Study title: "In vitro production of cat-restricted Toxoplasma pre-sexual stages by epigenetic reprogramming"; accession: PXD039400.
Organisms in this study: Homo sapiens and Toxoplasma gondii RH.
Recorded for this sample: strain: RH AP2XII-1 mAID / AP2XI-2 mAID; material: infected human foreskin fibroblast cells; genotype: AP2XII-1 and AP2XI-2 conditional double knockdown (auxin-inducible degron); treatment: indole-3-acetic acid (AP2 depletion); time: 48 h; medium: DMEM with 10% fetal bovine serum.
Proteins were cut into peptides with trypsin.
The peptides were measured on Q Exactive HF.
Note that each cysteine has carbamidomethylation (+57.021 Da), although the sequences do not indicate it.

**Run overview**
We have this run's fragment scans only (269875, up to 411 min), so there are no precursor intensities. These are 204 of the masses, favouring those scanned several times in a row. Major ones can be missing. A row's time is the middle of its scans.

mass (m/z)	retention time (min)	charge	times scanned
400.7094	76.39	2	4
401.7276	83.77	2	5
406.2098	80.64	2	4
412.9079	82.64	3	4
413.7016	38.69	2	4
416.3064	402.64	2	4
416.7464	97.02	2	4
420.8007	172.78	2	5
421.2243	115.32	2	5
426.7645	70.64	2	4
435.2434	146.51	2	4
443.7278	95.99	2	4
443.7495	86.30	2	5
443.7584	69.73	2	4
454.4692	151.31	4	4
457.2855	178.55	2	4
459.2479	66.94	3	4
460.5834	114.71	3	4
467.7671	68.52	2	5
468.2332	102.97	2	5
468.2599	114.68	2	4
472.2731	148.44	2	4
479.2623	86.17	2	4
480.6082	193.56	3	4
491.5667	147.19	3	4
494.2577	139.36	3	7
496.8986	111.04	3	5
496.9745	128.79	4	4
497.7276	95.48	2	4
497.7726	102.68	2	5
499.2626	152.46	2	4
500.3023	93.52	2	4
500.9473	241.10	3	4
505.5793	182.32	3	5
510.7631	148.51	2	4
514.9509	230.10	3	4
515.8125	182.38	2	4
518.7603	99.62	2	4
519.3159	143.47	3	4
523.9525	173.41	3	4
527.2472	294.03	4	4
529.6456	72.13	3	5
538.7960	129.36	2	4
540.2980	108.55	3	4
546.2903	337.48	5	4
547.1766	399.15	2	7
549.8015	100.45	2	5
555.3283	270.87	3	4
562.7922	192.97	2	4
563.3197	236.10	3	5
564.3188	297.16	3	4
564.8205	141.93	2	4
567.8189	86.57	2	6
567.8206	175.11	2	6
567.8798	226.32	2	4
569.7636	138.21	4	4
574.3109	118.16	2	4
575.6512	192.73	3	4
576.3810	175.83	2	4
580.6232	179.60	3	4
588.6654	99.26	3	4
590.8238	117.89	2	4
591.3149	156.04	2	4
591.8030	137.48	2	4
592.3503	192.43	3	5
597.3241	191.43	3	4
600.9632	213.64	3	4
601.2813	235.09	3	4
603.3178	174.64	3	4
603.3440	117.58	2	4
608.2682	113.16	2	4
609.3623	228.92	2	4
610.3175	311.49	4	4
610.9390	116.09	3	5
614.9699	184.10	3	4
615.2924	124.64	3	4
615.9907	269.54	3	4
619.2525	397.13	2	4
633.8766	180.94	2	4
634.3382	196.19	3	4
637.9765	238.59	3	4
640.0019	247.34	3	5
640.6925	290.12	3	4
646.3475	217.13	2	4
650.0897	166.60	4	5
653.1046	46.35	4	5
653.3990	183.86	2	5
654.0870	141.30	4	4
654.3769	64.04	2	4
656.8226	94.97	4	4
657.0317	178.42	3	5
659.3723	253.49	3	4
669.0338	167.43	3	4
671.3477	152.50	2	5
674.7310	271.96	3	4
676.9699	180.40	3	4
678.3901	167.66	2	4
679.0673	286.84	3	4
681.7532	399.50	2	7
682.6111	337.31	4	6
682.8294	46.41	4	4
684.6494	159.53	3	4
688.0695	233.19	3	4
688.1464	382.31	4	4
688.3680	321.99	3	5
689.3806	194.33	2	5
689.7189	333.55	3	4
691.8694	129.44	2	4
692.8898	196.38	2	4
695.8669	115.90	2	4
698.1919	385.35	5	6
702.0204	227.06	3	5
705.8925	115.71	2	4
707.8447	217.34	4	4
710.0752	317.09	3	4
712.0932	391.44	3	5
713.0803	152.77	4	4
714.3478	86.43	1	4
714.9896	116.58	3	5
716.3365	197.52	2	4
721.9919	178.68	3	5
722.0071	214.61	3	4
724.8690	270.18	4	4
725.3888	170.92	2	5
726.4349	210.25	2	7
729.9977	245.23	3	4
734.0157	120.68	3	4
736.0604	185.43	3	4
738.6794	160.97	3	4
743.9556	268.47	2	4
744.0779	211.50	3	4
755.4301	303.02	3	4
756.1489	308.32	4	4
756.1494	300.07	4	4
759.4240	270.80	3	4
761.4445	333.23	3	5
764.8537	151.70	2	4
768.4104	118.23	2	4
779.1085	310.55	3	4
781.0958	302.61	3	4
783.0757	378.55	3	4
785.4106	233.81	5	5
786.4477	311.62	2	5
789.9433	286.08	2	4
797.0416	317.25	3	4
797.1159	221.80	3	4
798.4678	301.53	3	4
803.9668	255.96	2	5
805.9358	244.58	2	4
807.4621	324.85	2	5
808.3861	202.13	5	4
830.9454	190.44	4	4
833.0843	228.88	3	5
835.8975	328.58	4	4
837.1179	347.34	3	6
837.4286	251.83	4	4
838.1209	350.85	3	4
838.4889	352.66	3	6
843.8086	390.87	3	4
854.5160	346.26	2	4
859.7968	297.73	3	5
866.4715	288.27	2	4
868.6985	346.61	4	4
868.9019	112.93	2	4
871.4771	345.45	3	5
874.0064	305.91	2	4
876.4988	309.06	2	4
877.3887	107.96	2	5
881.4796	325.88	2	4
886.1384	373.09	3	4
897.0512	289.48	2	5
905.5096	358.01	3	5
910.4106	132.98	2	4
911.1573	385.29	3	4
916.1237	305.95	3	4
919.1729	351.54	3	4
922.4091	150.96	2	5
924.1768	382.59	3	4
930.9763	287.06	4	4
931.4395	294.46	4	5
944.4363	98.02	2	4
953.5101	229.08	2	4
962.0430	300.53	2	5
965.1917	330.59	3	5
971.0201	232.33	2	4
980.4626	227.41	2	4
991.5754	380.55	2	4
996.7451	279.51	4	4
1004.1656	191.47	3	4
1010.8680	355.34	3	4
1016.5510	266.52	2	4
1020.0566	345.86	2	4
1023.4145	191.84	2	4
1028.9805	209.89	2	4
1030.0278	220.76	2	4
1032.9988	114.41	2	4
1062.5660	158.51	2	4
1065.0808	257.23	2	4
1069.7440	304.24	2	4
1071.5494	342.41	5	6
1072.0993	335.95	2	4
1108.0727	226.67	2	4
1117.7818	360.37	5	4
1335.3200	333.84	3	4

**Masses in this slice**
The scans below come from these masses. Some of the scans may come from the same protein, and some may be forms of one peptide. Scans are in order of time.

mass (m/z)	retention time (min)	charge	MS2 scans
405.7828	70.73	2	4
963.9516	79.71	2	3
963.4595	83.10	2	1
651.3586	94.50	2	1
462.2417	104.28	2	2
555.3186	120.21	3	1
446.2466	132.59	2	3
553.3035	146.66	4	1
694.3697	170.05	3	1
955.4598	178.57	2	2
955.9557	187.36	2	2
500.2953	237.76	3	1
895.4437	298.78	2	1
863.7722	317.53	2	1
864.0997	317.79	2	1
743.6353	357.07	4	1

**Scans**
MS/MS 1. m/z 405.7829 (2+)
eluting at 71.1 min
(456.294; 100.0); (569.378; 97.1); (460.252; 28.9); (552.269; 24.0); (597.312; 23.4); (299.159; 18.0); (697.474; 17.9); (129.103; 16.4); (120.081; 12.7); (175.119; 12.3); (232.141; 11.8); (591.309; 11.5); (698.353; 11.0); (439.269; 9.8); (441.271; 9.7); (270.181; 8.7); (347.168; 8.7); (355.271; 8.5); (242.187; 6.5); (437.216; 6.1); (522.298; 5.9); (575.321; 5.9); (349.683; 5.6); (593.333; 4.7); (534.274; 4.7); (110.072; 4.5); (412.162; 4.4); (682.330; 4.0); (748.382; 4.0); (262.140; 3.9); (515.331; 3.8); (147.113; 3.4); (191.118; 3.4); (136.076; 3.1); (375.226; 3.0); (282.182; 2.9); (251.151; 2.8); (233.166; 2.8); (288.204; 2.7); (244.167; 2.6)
Candidate: LKLPAIR, probability 0.99
From: 60S ribosomal protein L18a (BN1205_072060, B9PLQ2, Toxoplasma gondii)
Peak assignments: 456.294 y4, 569.378 y5, 697.474 y6, 175.119 y1, 439.269 y4-NH3, 355.271 b3, 242.187 b2, 282.182 internal LPA, 288.204 y2

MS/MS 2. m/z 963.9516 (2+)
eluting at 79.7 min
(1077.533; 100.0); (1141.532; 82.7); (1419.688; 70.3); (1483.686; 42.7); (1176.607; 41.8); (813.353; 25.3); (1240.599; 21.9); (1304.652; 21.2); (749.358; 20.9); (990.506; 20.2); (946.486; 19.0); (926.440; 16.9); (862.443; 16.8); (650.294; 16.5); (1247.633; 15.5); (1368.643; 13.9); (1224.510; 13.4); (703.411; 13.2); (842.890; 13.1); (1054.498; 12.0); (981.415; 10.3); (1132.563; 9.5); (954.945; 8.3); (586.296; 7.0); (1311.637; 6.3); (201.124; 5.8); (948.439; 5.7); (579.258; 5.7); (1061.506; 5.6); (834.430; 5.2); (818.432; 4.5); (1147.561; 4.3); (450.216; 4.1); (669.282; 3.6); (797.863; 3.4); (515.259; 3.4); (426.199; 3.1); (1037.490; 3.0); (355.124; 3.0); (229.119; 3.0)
Candidate: DISQN(deam)GAVSQLYAEM(ox)AGR, probability 0.99
From: 60S ribosomal protein L18a (BN1205_072060, B9PLQ2, Toxoplasma gondii)
Peak assignments: 1077.533 y10-CH4SO, 1141.532 y10, 1419.688 y14-CH4SO, 1483.686 y14, 1176.607 y11-CH4SO, 813.353 y7, 1240.599 y11, 1304.652 y13-CH4SO, 749.358 y7-CH4SO, 990.506 y9-CH4SO, 926.440 y8, 862.443 y8-CH4SO, 650.294 y6, 1247.633 y12-CH4SO, 1054.498 y9, 954.945 p-H2O 2+, 586.296 y6-CH4SO, 1311.637 y12, 201.124 a2, 579.258 y5, 450.216 y4, 669.282 b7-H2O, 797.863 y15-NH3 2+, 515.259 y5-CH4SO, 426.199 b4-H2O, 229.119 b2

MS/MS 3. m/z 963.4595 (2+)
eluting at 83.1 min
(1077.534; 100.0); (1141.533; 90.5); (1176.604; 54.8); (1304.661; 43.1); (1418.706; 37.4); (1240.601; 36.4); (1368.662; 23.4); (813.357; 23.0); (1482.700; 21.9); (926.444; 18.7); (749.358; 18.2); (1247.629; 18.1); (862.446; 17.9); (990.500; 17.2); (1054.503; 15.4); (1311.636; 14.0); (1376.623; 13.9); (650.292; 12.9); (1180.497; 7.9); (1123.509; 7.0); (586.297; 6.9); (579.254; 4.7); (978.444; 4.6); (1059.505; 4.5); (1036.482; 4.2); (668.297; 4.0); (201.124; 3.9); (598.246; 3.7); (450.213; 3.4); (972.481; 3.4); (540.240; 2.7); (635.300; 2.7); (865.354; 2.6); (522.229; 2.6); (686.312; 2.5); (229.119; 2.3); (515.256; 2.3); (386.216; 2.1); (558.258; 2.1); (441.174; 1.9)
Compared with scan 2, this peptide measures about 0.98 Da lighter. Recurring here: scan 2's y5, y6, y7, y8, y9, y10, y11 and y12. Shifted by that mass: scan 2's y14 to 1482.700.
Candidate: DISQNGAVSQLYAEM(ox)AGR, probability 0.99
From: 60S ribosomal protein L18a (BN1205_072060, B9PLQ2, Toxoplasma gondii)
Peak assignments: 1077.534 y10-CH4SO, 1141.533 y10, 1176.604 y11-CH4SO, 1304.661 y13-CH4SO, 1418.706 y14-CH4SO, 1240.601 y11, 1368.662 y13, 813.357 y7, 1482.700 y14, 926.444 y8, 749.358 y7-CH4SO, 862.446 y8-CH4SO, 990.500 y9-CH4SO, 1054.503 y9, 1311.636 y12, 650.292 y6, 586.297 y6-CH4SO, 579.254 y5, 1036.482 y9-H2O, 668.297 b7-H2O, 201.124 a2, 598.246 b6-NH3, 450.213 y4, 540.240 b5-H2O, 686.312 b7, 229.119 b2, 515.256 y5-CH4SO, 386.216 y4-CH4SO, 558.258 b5

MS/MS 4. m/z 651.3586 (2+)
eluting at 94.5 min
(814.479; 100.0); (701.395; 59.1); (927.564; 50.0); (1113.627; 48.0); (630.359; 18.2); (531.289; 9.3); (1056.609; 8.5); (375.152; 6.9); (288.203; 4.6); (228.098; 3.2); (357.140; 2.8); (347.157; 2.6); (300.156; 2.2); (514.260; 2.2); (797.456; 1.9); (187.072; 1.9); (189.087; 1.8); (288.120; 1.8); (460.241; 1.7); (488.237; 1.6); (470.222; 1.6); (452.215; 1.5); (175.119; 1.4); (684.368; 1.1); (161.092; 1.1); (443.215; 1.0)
Candidate: STGEILAVNEIR, probability 0.99
From: 60S ribosomal protein L18a (BN1205_072060, B9PLQ2, Toxoplasma gondii)
Peak assignments: 814.479 y7, 701.395 y6, 927.564 y8, 1113.627 y10, 630.359 y5, 531.289 y4, 1056.609 y9, 375.152 b4, 288.203 y2, 228.098 b3-H2O, 357.140 b4-H2O, 347.157 a4, 300.156 internal GEI, 514.260 y4-NH3, 797.456 y7-NH3, 187.072 internal GE, 189.087 b2, 288.120 internal TGE, 460.241 a5, 488.237 b5, 470.222 b5-H2O, 175.119 y1, 684.368 y6-NH3, 161.092 a2

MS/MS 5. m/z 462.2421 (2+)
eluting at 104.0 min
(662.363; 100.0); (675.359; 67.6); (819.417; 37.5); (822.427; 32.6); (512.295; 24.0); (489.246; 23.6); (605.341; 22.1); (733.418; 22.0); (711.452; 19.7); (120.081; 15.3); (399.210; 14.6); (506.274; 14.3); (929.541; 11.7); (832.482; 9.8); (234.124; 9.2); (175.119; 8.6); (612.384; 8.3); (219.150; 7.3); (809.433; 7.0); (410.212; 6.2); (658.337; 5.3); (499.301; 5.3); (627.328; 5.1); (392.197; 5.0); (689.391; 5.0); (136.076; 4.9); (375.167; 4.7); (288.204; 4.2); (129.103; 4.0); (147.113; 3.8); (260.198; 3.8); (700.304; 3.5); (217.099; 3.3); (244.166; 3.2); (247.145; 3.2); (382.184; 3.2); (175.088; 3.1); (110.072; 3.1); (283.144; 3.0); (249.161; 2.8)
Candidate: NFGVW(diox)LR, probability 0.90
From: 60S ribosomal protein L18a (BN1205_072060, B9PLQ2, Toxoplasma gondii)
Peak assignments: 662.363 y5, 489.246 y3-NH3, 605.341 y4, 120.081 immonium F, 506.274 y3, 234.124 a2, 175.119 y1, 809.433 y6, 375.167 internal GVW(diox), 288.204 y2

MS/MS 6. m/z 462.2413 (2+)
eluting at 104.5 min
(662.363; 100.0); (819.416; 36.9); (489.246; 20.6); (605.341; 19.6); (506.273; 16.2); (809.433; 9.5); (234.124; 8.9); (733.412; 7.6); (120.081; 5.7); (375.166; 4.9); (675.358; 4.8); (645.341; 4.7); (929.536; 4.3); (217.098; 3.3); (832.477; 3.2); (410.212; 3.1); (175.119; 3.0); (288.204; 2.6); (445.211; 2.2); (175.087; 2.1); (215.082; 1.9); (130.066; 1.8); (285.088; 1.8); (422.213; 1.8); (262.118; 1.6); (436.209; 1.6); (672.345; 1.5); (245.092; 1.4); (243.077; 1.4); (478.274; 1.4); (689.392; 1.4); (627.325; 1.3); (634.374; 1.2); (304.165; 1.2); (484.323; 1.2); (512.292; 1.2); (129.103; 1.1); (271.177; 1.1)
Same precursor as scan 5. Shared peaks include that scan's y1, y2, y3, y4, y5 and y6.
Candidate: NFGVW(diox)LR, probability 0.90
From: 60S ribosomal protein L18a (BN1205_072060, B9PLQ2, Toxoplasma gondii)
Peak assignments: 662.363 y5, 489.246 y3-NH3, 605.341 y4, 506.273 y3, 809.433 y6, 234.124 a2, 120.081 immonium F, 375.166 internal GVW(diox), 645.341 y5-NH3, 175.119 y1, 288.204 y2, 262.118 b2, 245.092 b2-NH3, 304.165 internal FGV, 271.177 y2-NH3

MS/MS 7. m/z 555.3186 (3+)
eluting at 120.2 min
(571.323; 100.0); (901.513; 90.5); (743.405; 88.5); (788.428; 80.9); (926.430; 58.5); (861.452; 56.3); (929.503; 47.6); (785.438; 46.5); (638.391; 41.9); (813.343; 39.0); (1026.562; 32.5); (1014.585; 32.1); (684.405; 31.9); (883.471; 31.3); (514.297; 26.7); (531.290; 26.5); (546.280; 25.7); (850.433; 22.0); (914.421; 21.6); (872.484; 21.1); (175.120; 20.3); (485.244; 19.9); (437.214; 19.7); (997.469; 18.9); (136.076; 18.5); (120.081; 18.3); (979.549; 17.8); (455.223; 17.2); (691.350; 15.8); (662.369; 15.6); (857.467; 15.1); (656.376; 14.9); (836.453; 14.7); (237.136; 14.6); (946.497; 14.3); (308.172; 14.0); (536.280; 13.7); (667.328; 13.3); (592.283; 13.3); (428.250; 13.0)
Candidate: ALKDPLPGSTLGPLER, probability 0.99
From: Uncharacterized protein (BN1205_037180, B6KSV3, Toxoplasma gondii)
Peak assignments: 571.323 y5, 788.428 y15-NH3 2+, 929.503 y9, 785.438 y7, 638.391 b6, 1026.562 y10, 684.405 y6, 514.297 y4, 872.484 y8, 175.120 y1, 428.250 b4

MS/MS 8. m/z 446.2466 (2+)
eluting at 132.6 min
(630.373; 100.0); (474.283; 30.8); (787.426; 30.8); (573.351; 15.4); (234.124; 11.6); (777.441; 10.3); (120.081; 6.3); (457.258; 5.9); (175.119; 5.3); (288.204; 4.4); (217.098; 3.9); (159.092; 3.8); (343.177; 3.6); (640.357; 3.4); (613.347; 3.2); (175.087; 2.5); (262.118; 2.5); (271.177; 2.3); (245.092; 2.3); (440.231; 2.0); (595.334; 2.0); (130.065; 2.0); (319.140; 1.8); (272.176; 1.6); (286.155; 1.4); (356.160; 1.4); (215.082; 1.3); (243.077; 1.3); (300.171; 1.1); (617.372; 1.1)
Against scan 6, the neutral mass is about 31.99 Da lighter. Recurring here: scan 6's b2, y1 and y2. Shifted by that mass: scan 6's y3 to 474.283, y4 to 573.351, y5 to 630.373, y6 to 777.441.
Candidate: NFGVWLR, probability 0.99
From: 60S ribosomal protein L18a (BN1205_072060, B9PLQ2, Toxoplasma gondii)
Peak assignments: 630.373 y5, 474.283 y3, 573.351 y4, 234.124 a2, 777.441 y6, 120.081 immonium F, 457.258 y3-NH3, 175.119 y1, 288.204 y2, 159.092 immonium W, 343.177 internal GVW, 613.347 y5-NH3, 262.118 b2, 271.177 y2-NH3, 245.092 b2-NH3, 319.140 b3, 272.176 internal WL-CO, 286.155 internal VW, 300.171 internal WL

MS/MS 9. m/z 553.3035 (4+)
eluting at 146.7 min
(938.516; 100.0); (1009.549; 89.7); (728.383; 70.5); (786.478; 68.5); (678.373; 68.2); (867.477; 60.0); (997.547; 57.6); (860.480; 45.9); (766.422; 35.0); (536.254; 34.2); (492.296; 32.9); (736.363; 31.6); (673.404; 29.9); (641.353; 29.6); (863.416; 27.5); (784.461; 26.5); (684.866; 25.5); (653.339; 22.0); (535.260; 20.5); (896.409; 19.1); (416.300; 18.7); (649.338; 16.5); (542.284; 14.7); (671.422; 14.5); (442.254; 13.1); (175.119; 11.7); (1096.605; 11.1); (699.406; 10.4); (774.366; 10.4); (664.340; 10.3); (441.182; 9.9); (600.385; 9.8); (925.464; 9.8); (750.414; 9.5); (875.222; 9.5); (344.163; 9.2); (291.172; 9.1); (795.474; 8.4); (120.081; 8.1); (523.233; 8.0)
Candidate: VAVEELLSSGQVHTVEDLRK via the M+1 peak, probability 0.90
From: ELMO/CED-12 family protein (TGVEG_253000, V4ZD13, Toxoplasma gondii)
Peak assignments: 728.383 y13 2+, 997.547 y8, 860.480 y7, 766.422 b15-H2O 2+, 641.353 b6, 684.866 y12 2+, 416.300 y3, 1096.605 y9

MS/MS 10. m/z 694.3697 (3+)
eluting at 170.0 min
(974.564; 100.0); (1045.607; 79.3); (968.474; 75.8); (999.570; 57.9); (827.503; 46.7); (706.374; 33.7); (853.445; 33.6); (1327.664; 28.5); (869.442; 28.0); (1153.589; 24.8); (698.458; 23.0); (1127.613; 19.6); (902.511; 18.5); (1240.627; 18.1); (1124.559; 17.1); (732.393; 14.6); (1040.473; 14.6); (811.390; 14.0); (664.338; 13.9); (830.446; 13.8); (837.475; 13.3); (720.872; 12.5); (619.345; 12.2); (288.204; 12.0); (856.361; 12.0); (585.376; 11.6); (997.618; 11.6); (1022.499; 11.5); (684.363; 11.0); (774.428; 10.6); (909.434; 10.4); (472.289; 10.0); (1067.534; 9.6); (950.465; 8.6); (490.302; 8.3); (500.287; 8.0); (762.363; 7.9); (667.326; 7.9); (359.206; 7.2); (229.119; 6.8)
Candidate: VAVEELLSSGQVHTVEDLR, probability 0.90
From: ELMO/CED-12 family protein (TGVEG_253000, V4ZD13, Toxoplasma gondii)
Peak assignments: 1327.664 y12, 869.442 y7, 1153.589 y10, 1240.627 y11, 732.393 y6, 664.338 y12 2+, 720.872 y13 2+, 288.204 y2
Likely co-fragmented peptide: VEVENLM(ox)EGVDFSETLTR [z=3] - 229.119 b2, 490.302 y4, 619.345 y5, 706.374 y6, 853.445 y7, 968.474 y8, 1067.534 y9, 1124.559 y10

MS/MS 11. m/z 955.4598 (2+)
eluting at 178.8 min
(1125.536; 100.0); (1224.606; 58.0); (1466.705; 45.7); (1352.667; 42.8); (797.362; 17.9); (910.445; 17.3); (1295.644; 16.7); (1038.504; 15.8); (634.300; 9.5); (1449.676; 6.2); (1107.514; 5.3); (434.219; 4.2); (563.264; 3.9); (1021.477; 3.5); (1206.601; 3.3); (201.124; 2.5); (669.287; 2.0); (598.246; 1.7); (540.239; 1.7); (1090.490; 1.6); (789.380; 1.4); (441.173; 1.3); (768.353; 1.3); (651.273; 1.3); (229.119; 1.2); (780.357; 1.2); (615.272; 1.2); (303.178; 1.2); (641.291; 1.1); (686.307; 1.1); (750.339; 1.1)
Against scan 3, this peptide measures about 16.00 Da lighter. Recurring here: that scan's b2 and b7. Moved by the same mass: that scan's y4 to 434.219, y5 to 563.264, y6 to 634.300, y7 to 797.362, y8 to 910.445.
Candidate: DISQNGAVSQLYAEMAGR, probability 0.99
From: 60S ribosomal protein L18a (BN1205_072060, B9PLQ2, Toxoplasma gondii)
Peak assignments: 1125.536 y10, 1224.606 y11, 1466.705 y14, 1352.667 y13, 797.362 y7, 910.445 y8, 1295.644 y12, 1038.504 y9, 634.300 y6, 1449.676 y14-NH3, 434.219 y4, 563.264 y5, 1021.477 y9-NH3, 1206.601 y11-H2O, 201.124 a2, 669.287 b7-NH3, 598.246 b6-NH3, 540.239 b5-H2O, 789.380 y15-NH3 2+, 768.353 b8-NH3, 229.119 b2, 615.272 b6, 303.178 y3, 686.307 b7

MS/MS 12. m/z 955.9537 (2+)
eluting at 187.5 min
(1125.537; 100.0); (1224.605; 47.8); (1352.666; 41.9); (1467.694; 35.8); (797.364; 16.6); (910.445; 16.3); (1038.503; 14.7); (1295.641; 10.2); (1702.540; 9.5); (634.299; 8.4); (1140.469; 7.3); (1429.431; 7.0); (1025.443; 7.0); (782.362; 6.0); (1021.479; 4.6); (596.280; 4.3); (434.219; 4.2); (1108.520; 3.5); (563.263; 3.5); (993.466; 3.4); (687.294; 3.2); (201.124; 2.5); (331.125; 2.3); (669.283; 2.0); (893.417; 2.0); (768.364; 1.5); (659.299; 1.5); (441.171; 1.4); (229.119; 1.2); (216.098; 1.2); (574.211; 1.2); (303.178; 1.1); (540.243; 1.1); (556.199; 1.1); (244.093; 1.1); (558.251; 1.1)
Compared with scan 11, the neutral mass is about 0.99 Da heavier. The peaks in common include that scan's y6, y7, y8, y9, y10, y11, y12 and y13. Shifted by that mass: scan 11's b7 to 687.294, y14 to 1467.694.
Candidate: DISQN(deam)GAVSQLYAEMAGR, probability 0.95
From: 60S ribosomal protein L18a (BN1205_072060, B9PLQ2, Toxoplasma gondii)
Peak assignments: 1125.537 y10, 1224.605 y11, 1352.666 y13, 1467.694 y14, 797.364 y7, 910.445 y8, 1038.503 y9, 1295.641 y12, 634.299 y6, 1021.479 y9-NH3, 434.219 y4, 1108.520 y10-NH3, 563.263 y5, 687.294 b7, 201.124 a2, 331.125 internal SQN(deam), 669.283 b7-H2O, 893.417 y8-NH3, 659.299 a7, 229.119 b2, 216.098 internal SQ, 303.178 y3, 244.093 internal QN(deam)

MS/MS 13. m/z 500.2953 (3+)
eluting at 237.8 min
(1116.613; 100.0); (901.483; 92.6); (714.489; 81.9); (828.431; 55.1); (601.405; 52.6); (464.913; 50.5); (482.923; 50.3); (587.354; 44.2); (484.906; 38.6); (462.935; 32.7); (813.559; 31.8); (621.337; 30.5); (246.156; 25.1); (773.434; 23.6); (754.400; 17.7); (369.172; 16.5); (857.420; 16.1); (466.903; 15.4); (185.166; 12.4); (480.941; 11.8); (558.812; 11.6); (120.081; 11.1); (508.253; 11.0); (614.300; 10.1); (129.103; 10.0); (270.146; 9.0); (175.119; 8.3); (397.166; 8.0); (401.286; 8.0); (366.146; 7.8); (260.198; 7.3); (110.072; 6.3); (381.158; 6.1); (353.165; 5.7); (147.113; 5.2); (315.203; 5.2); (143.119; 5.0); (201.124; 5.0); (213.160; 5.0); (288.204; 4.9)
Candidate: VLAVSKFW(diox)YLLK, probability 0.85 or none of these, probability 0.15
From: 60S ribosomal protein L18a (BN1205_072060, B9PLQ2, Toxoplasma gondii)
Peak assignments: 1116.613 y8, 901.483 y6, 185.166 a2, 558.812 y8 2+, 120.081 immonium F, 129.103 y1-H2O, 260.198 y2, 147.113 y1, 315.203 internal VSK, 213.160 b2

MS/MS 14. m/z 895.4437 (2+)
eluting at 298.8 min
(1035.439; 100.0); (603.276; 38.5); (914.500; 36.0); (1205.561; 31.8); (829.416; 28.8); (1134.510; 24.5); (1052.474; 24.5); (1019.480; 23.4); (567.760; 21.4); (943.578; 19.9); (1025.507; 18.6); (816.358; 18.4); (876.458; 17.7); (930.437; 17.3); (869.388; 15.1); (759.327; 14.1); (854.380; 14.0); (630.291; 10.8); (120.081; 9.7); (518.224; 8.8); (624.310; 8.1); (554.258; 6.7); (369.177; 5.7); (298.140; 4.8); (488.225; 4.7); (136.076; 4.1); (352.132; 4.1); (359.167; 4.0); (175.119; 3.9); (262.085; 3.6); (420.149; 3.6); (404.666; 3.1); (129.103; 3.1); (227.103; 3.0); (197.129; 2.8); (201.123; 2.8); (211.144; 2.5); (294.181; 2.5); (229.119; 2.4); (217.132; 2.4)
Candidate: no reliable match

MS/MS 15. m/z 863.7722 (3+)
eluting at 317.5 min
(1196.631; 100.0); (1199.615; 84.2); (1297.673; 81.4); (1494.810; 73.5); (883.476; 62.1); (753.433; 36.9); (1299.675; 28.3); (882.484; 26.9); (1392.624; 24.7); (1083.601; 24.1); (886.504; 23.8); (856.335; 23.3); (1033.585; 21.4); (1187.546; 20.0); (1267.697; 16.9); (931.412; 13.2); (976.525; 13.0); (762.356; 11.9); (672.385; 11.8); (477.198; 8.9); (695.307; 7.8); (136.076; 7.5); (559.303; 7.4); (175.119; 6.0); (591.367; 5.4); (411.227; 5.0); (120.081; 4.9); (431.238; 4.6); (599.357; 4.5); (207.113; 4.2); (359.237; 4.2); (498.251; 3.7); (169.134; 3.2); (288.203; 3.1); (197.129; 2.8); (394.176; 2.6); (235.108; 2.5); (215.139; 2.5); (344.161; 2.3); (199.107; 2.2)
Candidate: TLEGTM(ox)DPFAQLAYFTLLQQQR via the M+2 peak, probability 0.85 or none of these, probability 0.15
From: Uncharacterized protein (BN1205_037180, B6KSV3, Toxoplasma gondii)
Peak assignments: 1196.631 y9, 886.504 y7, 1033.585 y8, 1267.697 y10, 672.385 y5, 136.076 immonium Y, 559.303 y4, 175.119 y1, 120.081 immonium F, 431.238 y3, 197.129 b2-H2O, 215.139 b2

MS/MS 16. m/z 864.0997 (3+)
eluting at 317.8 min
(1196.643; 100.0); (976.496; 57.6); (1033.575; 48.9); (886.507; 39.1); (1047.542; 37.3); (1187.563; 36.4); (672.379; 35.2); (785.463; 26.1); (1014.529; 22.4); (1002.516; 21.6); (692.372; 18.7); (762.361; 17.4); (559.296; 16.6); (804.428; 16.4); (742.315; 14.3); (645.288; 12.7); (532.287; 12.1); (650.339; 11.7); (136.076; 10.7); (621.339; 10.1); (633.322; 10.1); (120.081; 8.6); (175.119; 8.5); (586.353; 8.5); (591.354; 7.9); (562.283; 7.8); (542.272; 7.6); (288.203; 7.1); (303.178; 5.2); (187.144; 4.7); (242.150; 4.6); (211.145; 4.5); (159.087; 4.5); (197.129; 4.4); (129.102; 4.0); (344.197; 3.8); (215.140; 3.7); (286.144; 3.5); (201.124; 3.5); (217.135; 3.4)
Candidate: TLEGTM(ox)DPFAQ(deam)LAYFTLLQQQR via the M+2 peak, probability 0.70 or TLEGTM(ox)DPFAQLAYFTLLQQQR via the M+3 peak, probability 0.20
Deamidation and a 13C precursor both add about 1 Da.
From: Uncharacterized protein (BN1205_037180, B6KSV3, Toxoplasma gondii)
Peak assignments (top candidate): 1196.643 y9, 1033.575 y8, 886.507 y7, 1187.563 y20 2+, 672.379 y5, 785.463 y6, 559.296 y4, 136.076 immonium Y, 120.081 immonium F, 175.119 y1, 542.272 y4-NH3, 303.178 y2, 187.144 a2, 242.150 internal LQ, 197.129 b2-H2O, 215.140 b2

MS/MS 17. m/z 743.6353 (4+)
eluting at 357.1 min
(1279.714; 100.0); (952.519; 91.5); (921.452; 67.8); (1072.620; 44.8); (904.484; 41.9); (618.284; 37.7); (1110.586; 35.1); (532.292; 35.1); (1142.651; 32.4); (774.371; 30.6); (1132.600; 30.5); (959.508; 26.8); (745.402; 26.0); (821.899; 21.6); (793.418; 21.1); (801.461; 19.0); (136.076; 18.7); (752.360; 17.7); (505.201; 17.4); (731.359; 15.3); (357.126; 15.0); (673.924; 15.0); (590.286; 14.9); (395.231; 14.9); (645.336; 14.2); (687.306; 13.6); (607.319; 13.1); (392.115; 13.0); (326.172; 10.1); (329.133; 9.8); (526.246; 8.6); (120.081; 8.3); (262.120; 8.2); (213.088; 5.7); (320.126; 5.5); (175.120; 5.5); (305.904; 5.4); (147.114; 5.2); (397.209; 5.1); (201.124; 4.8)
Candidate: IM(ox)EDLLSSYPDLAEVHALEALIHFTK, probability 0.90
From: Superkiller complex protein 3 (SKIC3, Q6PGP7, Homo sapiens)
Peak assignments: 1279.714 y11, 952.519 y17 2+, 904.484 y24 3+, 618.284 b5, 532.292 y4, 1142.651 y10, 745.402 y13-H2O 2+, 136.076 immonium Y, 505.201 b4, 731.359 b6, 590.286 a5, 395.231 y3, 392.115 internal M(ox)ED, 326.172 b3-CH4SO, 120.081 immonium F, 213.088 internal PD, 147.114 y1, 397.209 internal PDLA, 201.124 internal LS

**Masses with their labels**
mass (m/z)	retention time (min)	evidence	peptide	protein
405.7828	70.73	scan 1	LKLPAIR	60S ribosomal protein L18a (B9PLQ2)
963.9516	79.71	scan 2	DISQN(deam)GAVSQLYAEM(ox)AGR	60S ribosomal protein L18a (B9PLQ2)
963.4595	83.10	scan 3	DISQNGAVSQLYAEM(ox)AGR	60S ribosomal protein L18a (B9PLQ2)
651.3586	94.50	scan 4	STGEILAVNEIR	60S ribosomal protein L18a (B9PLQ2)
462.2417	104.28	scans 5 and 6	NFGVW(diox)LR	60S ribosomal protein L18a (B9PLQ2)
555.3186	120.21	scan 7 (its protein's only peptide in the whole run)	ALKDPLPGSTLGPLER	Uncharacterized protein (B6KSV3) (rests on one peptide)
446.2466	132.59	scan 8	NFGVWLR	60S ribosomal protein L18a (B9PLQ2)
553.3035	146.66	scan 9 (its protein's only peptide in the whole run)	VAVEELLSSGQVHTVEDLRK via the M+1 peak	ELMO/CED-12 family protein (V4ZD13) (rests on one peptide)
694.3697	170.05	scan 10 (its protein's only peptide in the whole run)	VAVEELLSSGQVHTVEDLR	ELMO/CED-12 family protein (V4ZD13) (rests on one peptide)
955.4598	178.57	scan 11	DISQNGAVSQLYAEMAGR	60S ribosomal protein L18a (B9PLQ2)
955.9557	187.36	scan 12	DISQN(deam)GAVSQLYAEMAGR	60S ribosomal protein L18a (B9PLQ2)
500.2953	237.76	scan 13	VLAVSKFW(diox)YLLK	60S ribosomal protein L18a (B9PLQ2)
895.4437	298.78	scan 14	unknown	-
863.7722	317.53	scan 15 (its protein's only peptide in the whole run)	TLEGTM(ox)DPFAQLAYFTLLQQQR via the M+2 peak	Uncharacterized protein (B6KSV3) (rests on one peptide)
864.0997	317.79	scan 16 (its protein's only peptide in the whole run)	TLEGTM(ox)DPFAQ(deam)LAYFTLLQQQR via the M+2 peak (uncertain)	Uncharacterized protein (B6KSV3) (rests on one peptide)
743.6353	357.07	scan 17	IM(ox)EDLLSSYPDLAEVHALEALIHFTK	SKIC3

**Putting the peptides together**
- Scans 1, 2, 3, 4, 5, 6, 8, 11, 12 and 13: 5 peptides of 60S ribosomal protein L18a (BN1205_072060, B9PLQ2, Toxoplasma gondii). These scans cover residues 42-53, 61-72, 81-87, 103-120 and 154-160 of its 183 residues.
- Scans 7, 15 and 16: 2 peptides of Uncharacterized protein (BN1205_037180, B6KSV3, Toxoplasma gondii). These scans cover residues 302-323 and 472-487 of its 696 residues.
- Scans 9 and 10: 2 peptides of ELMO/CED-12 family protein (TGVEG_253000, V4ZD13, Toxoplasma gondii). These scans cover residues 503-522 of its 527 residues.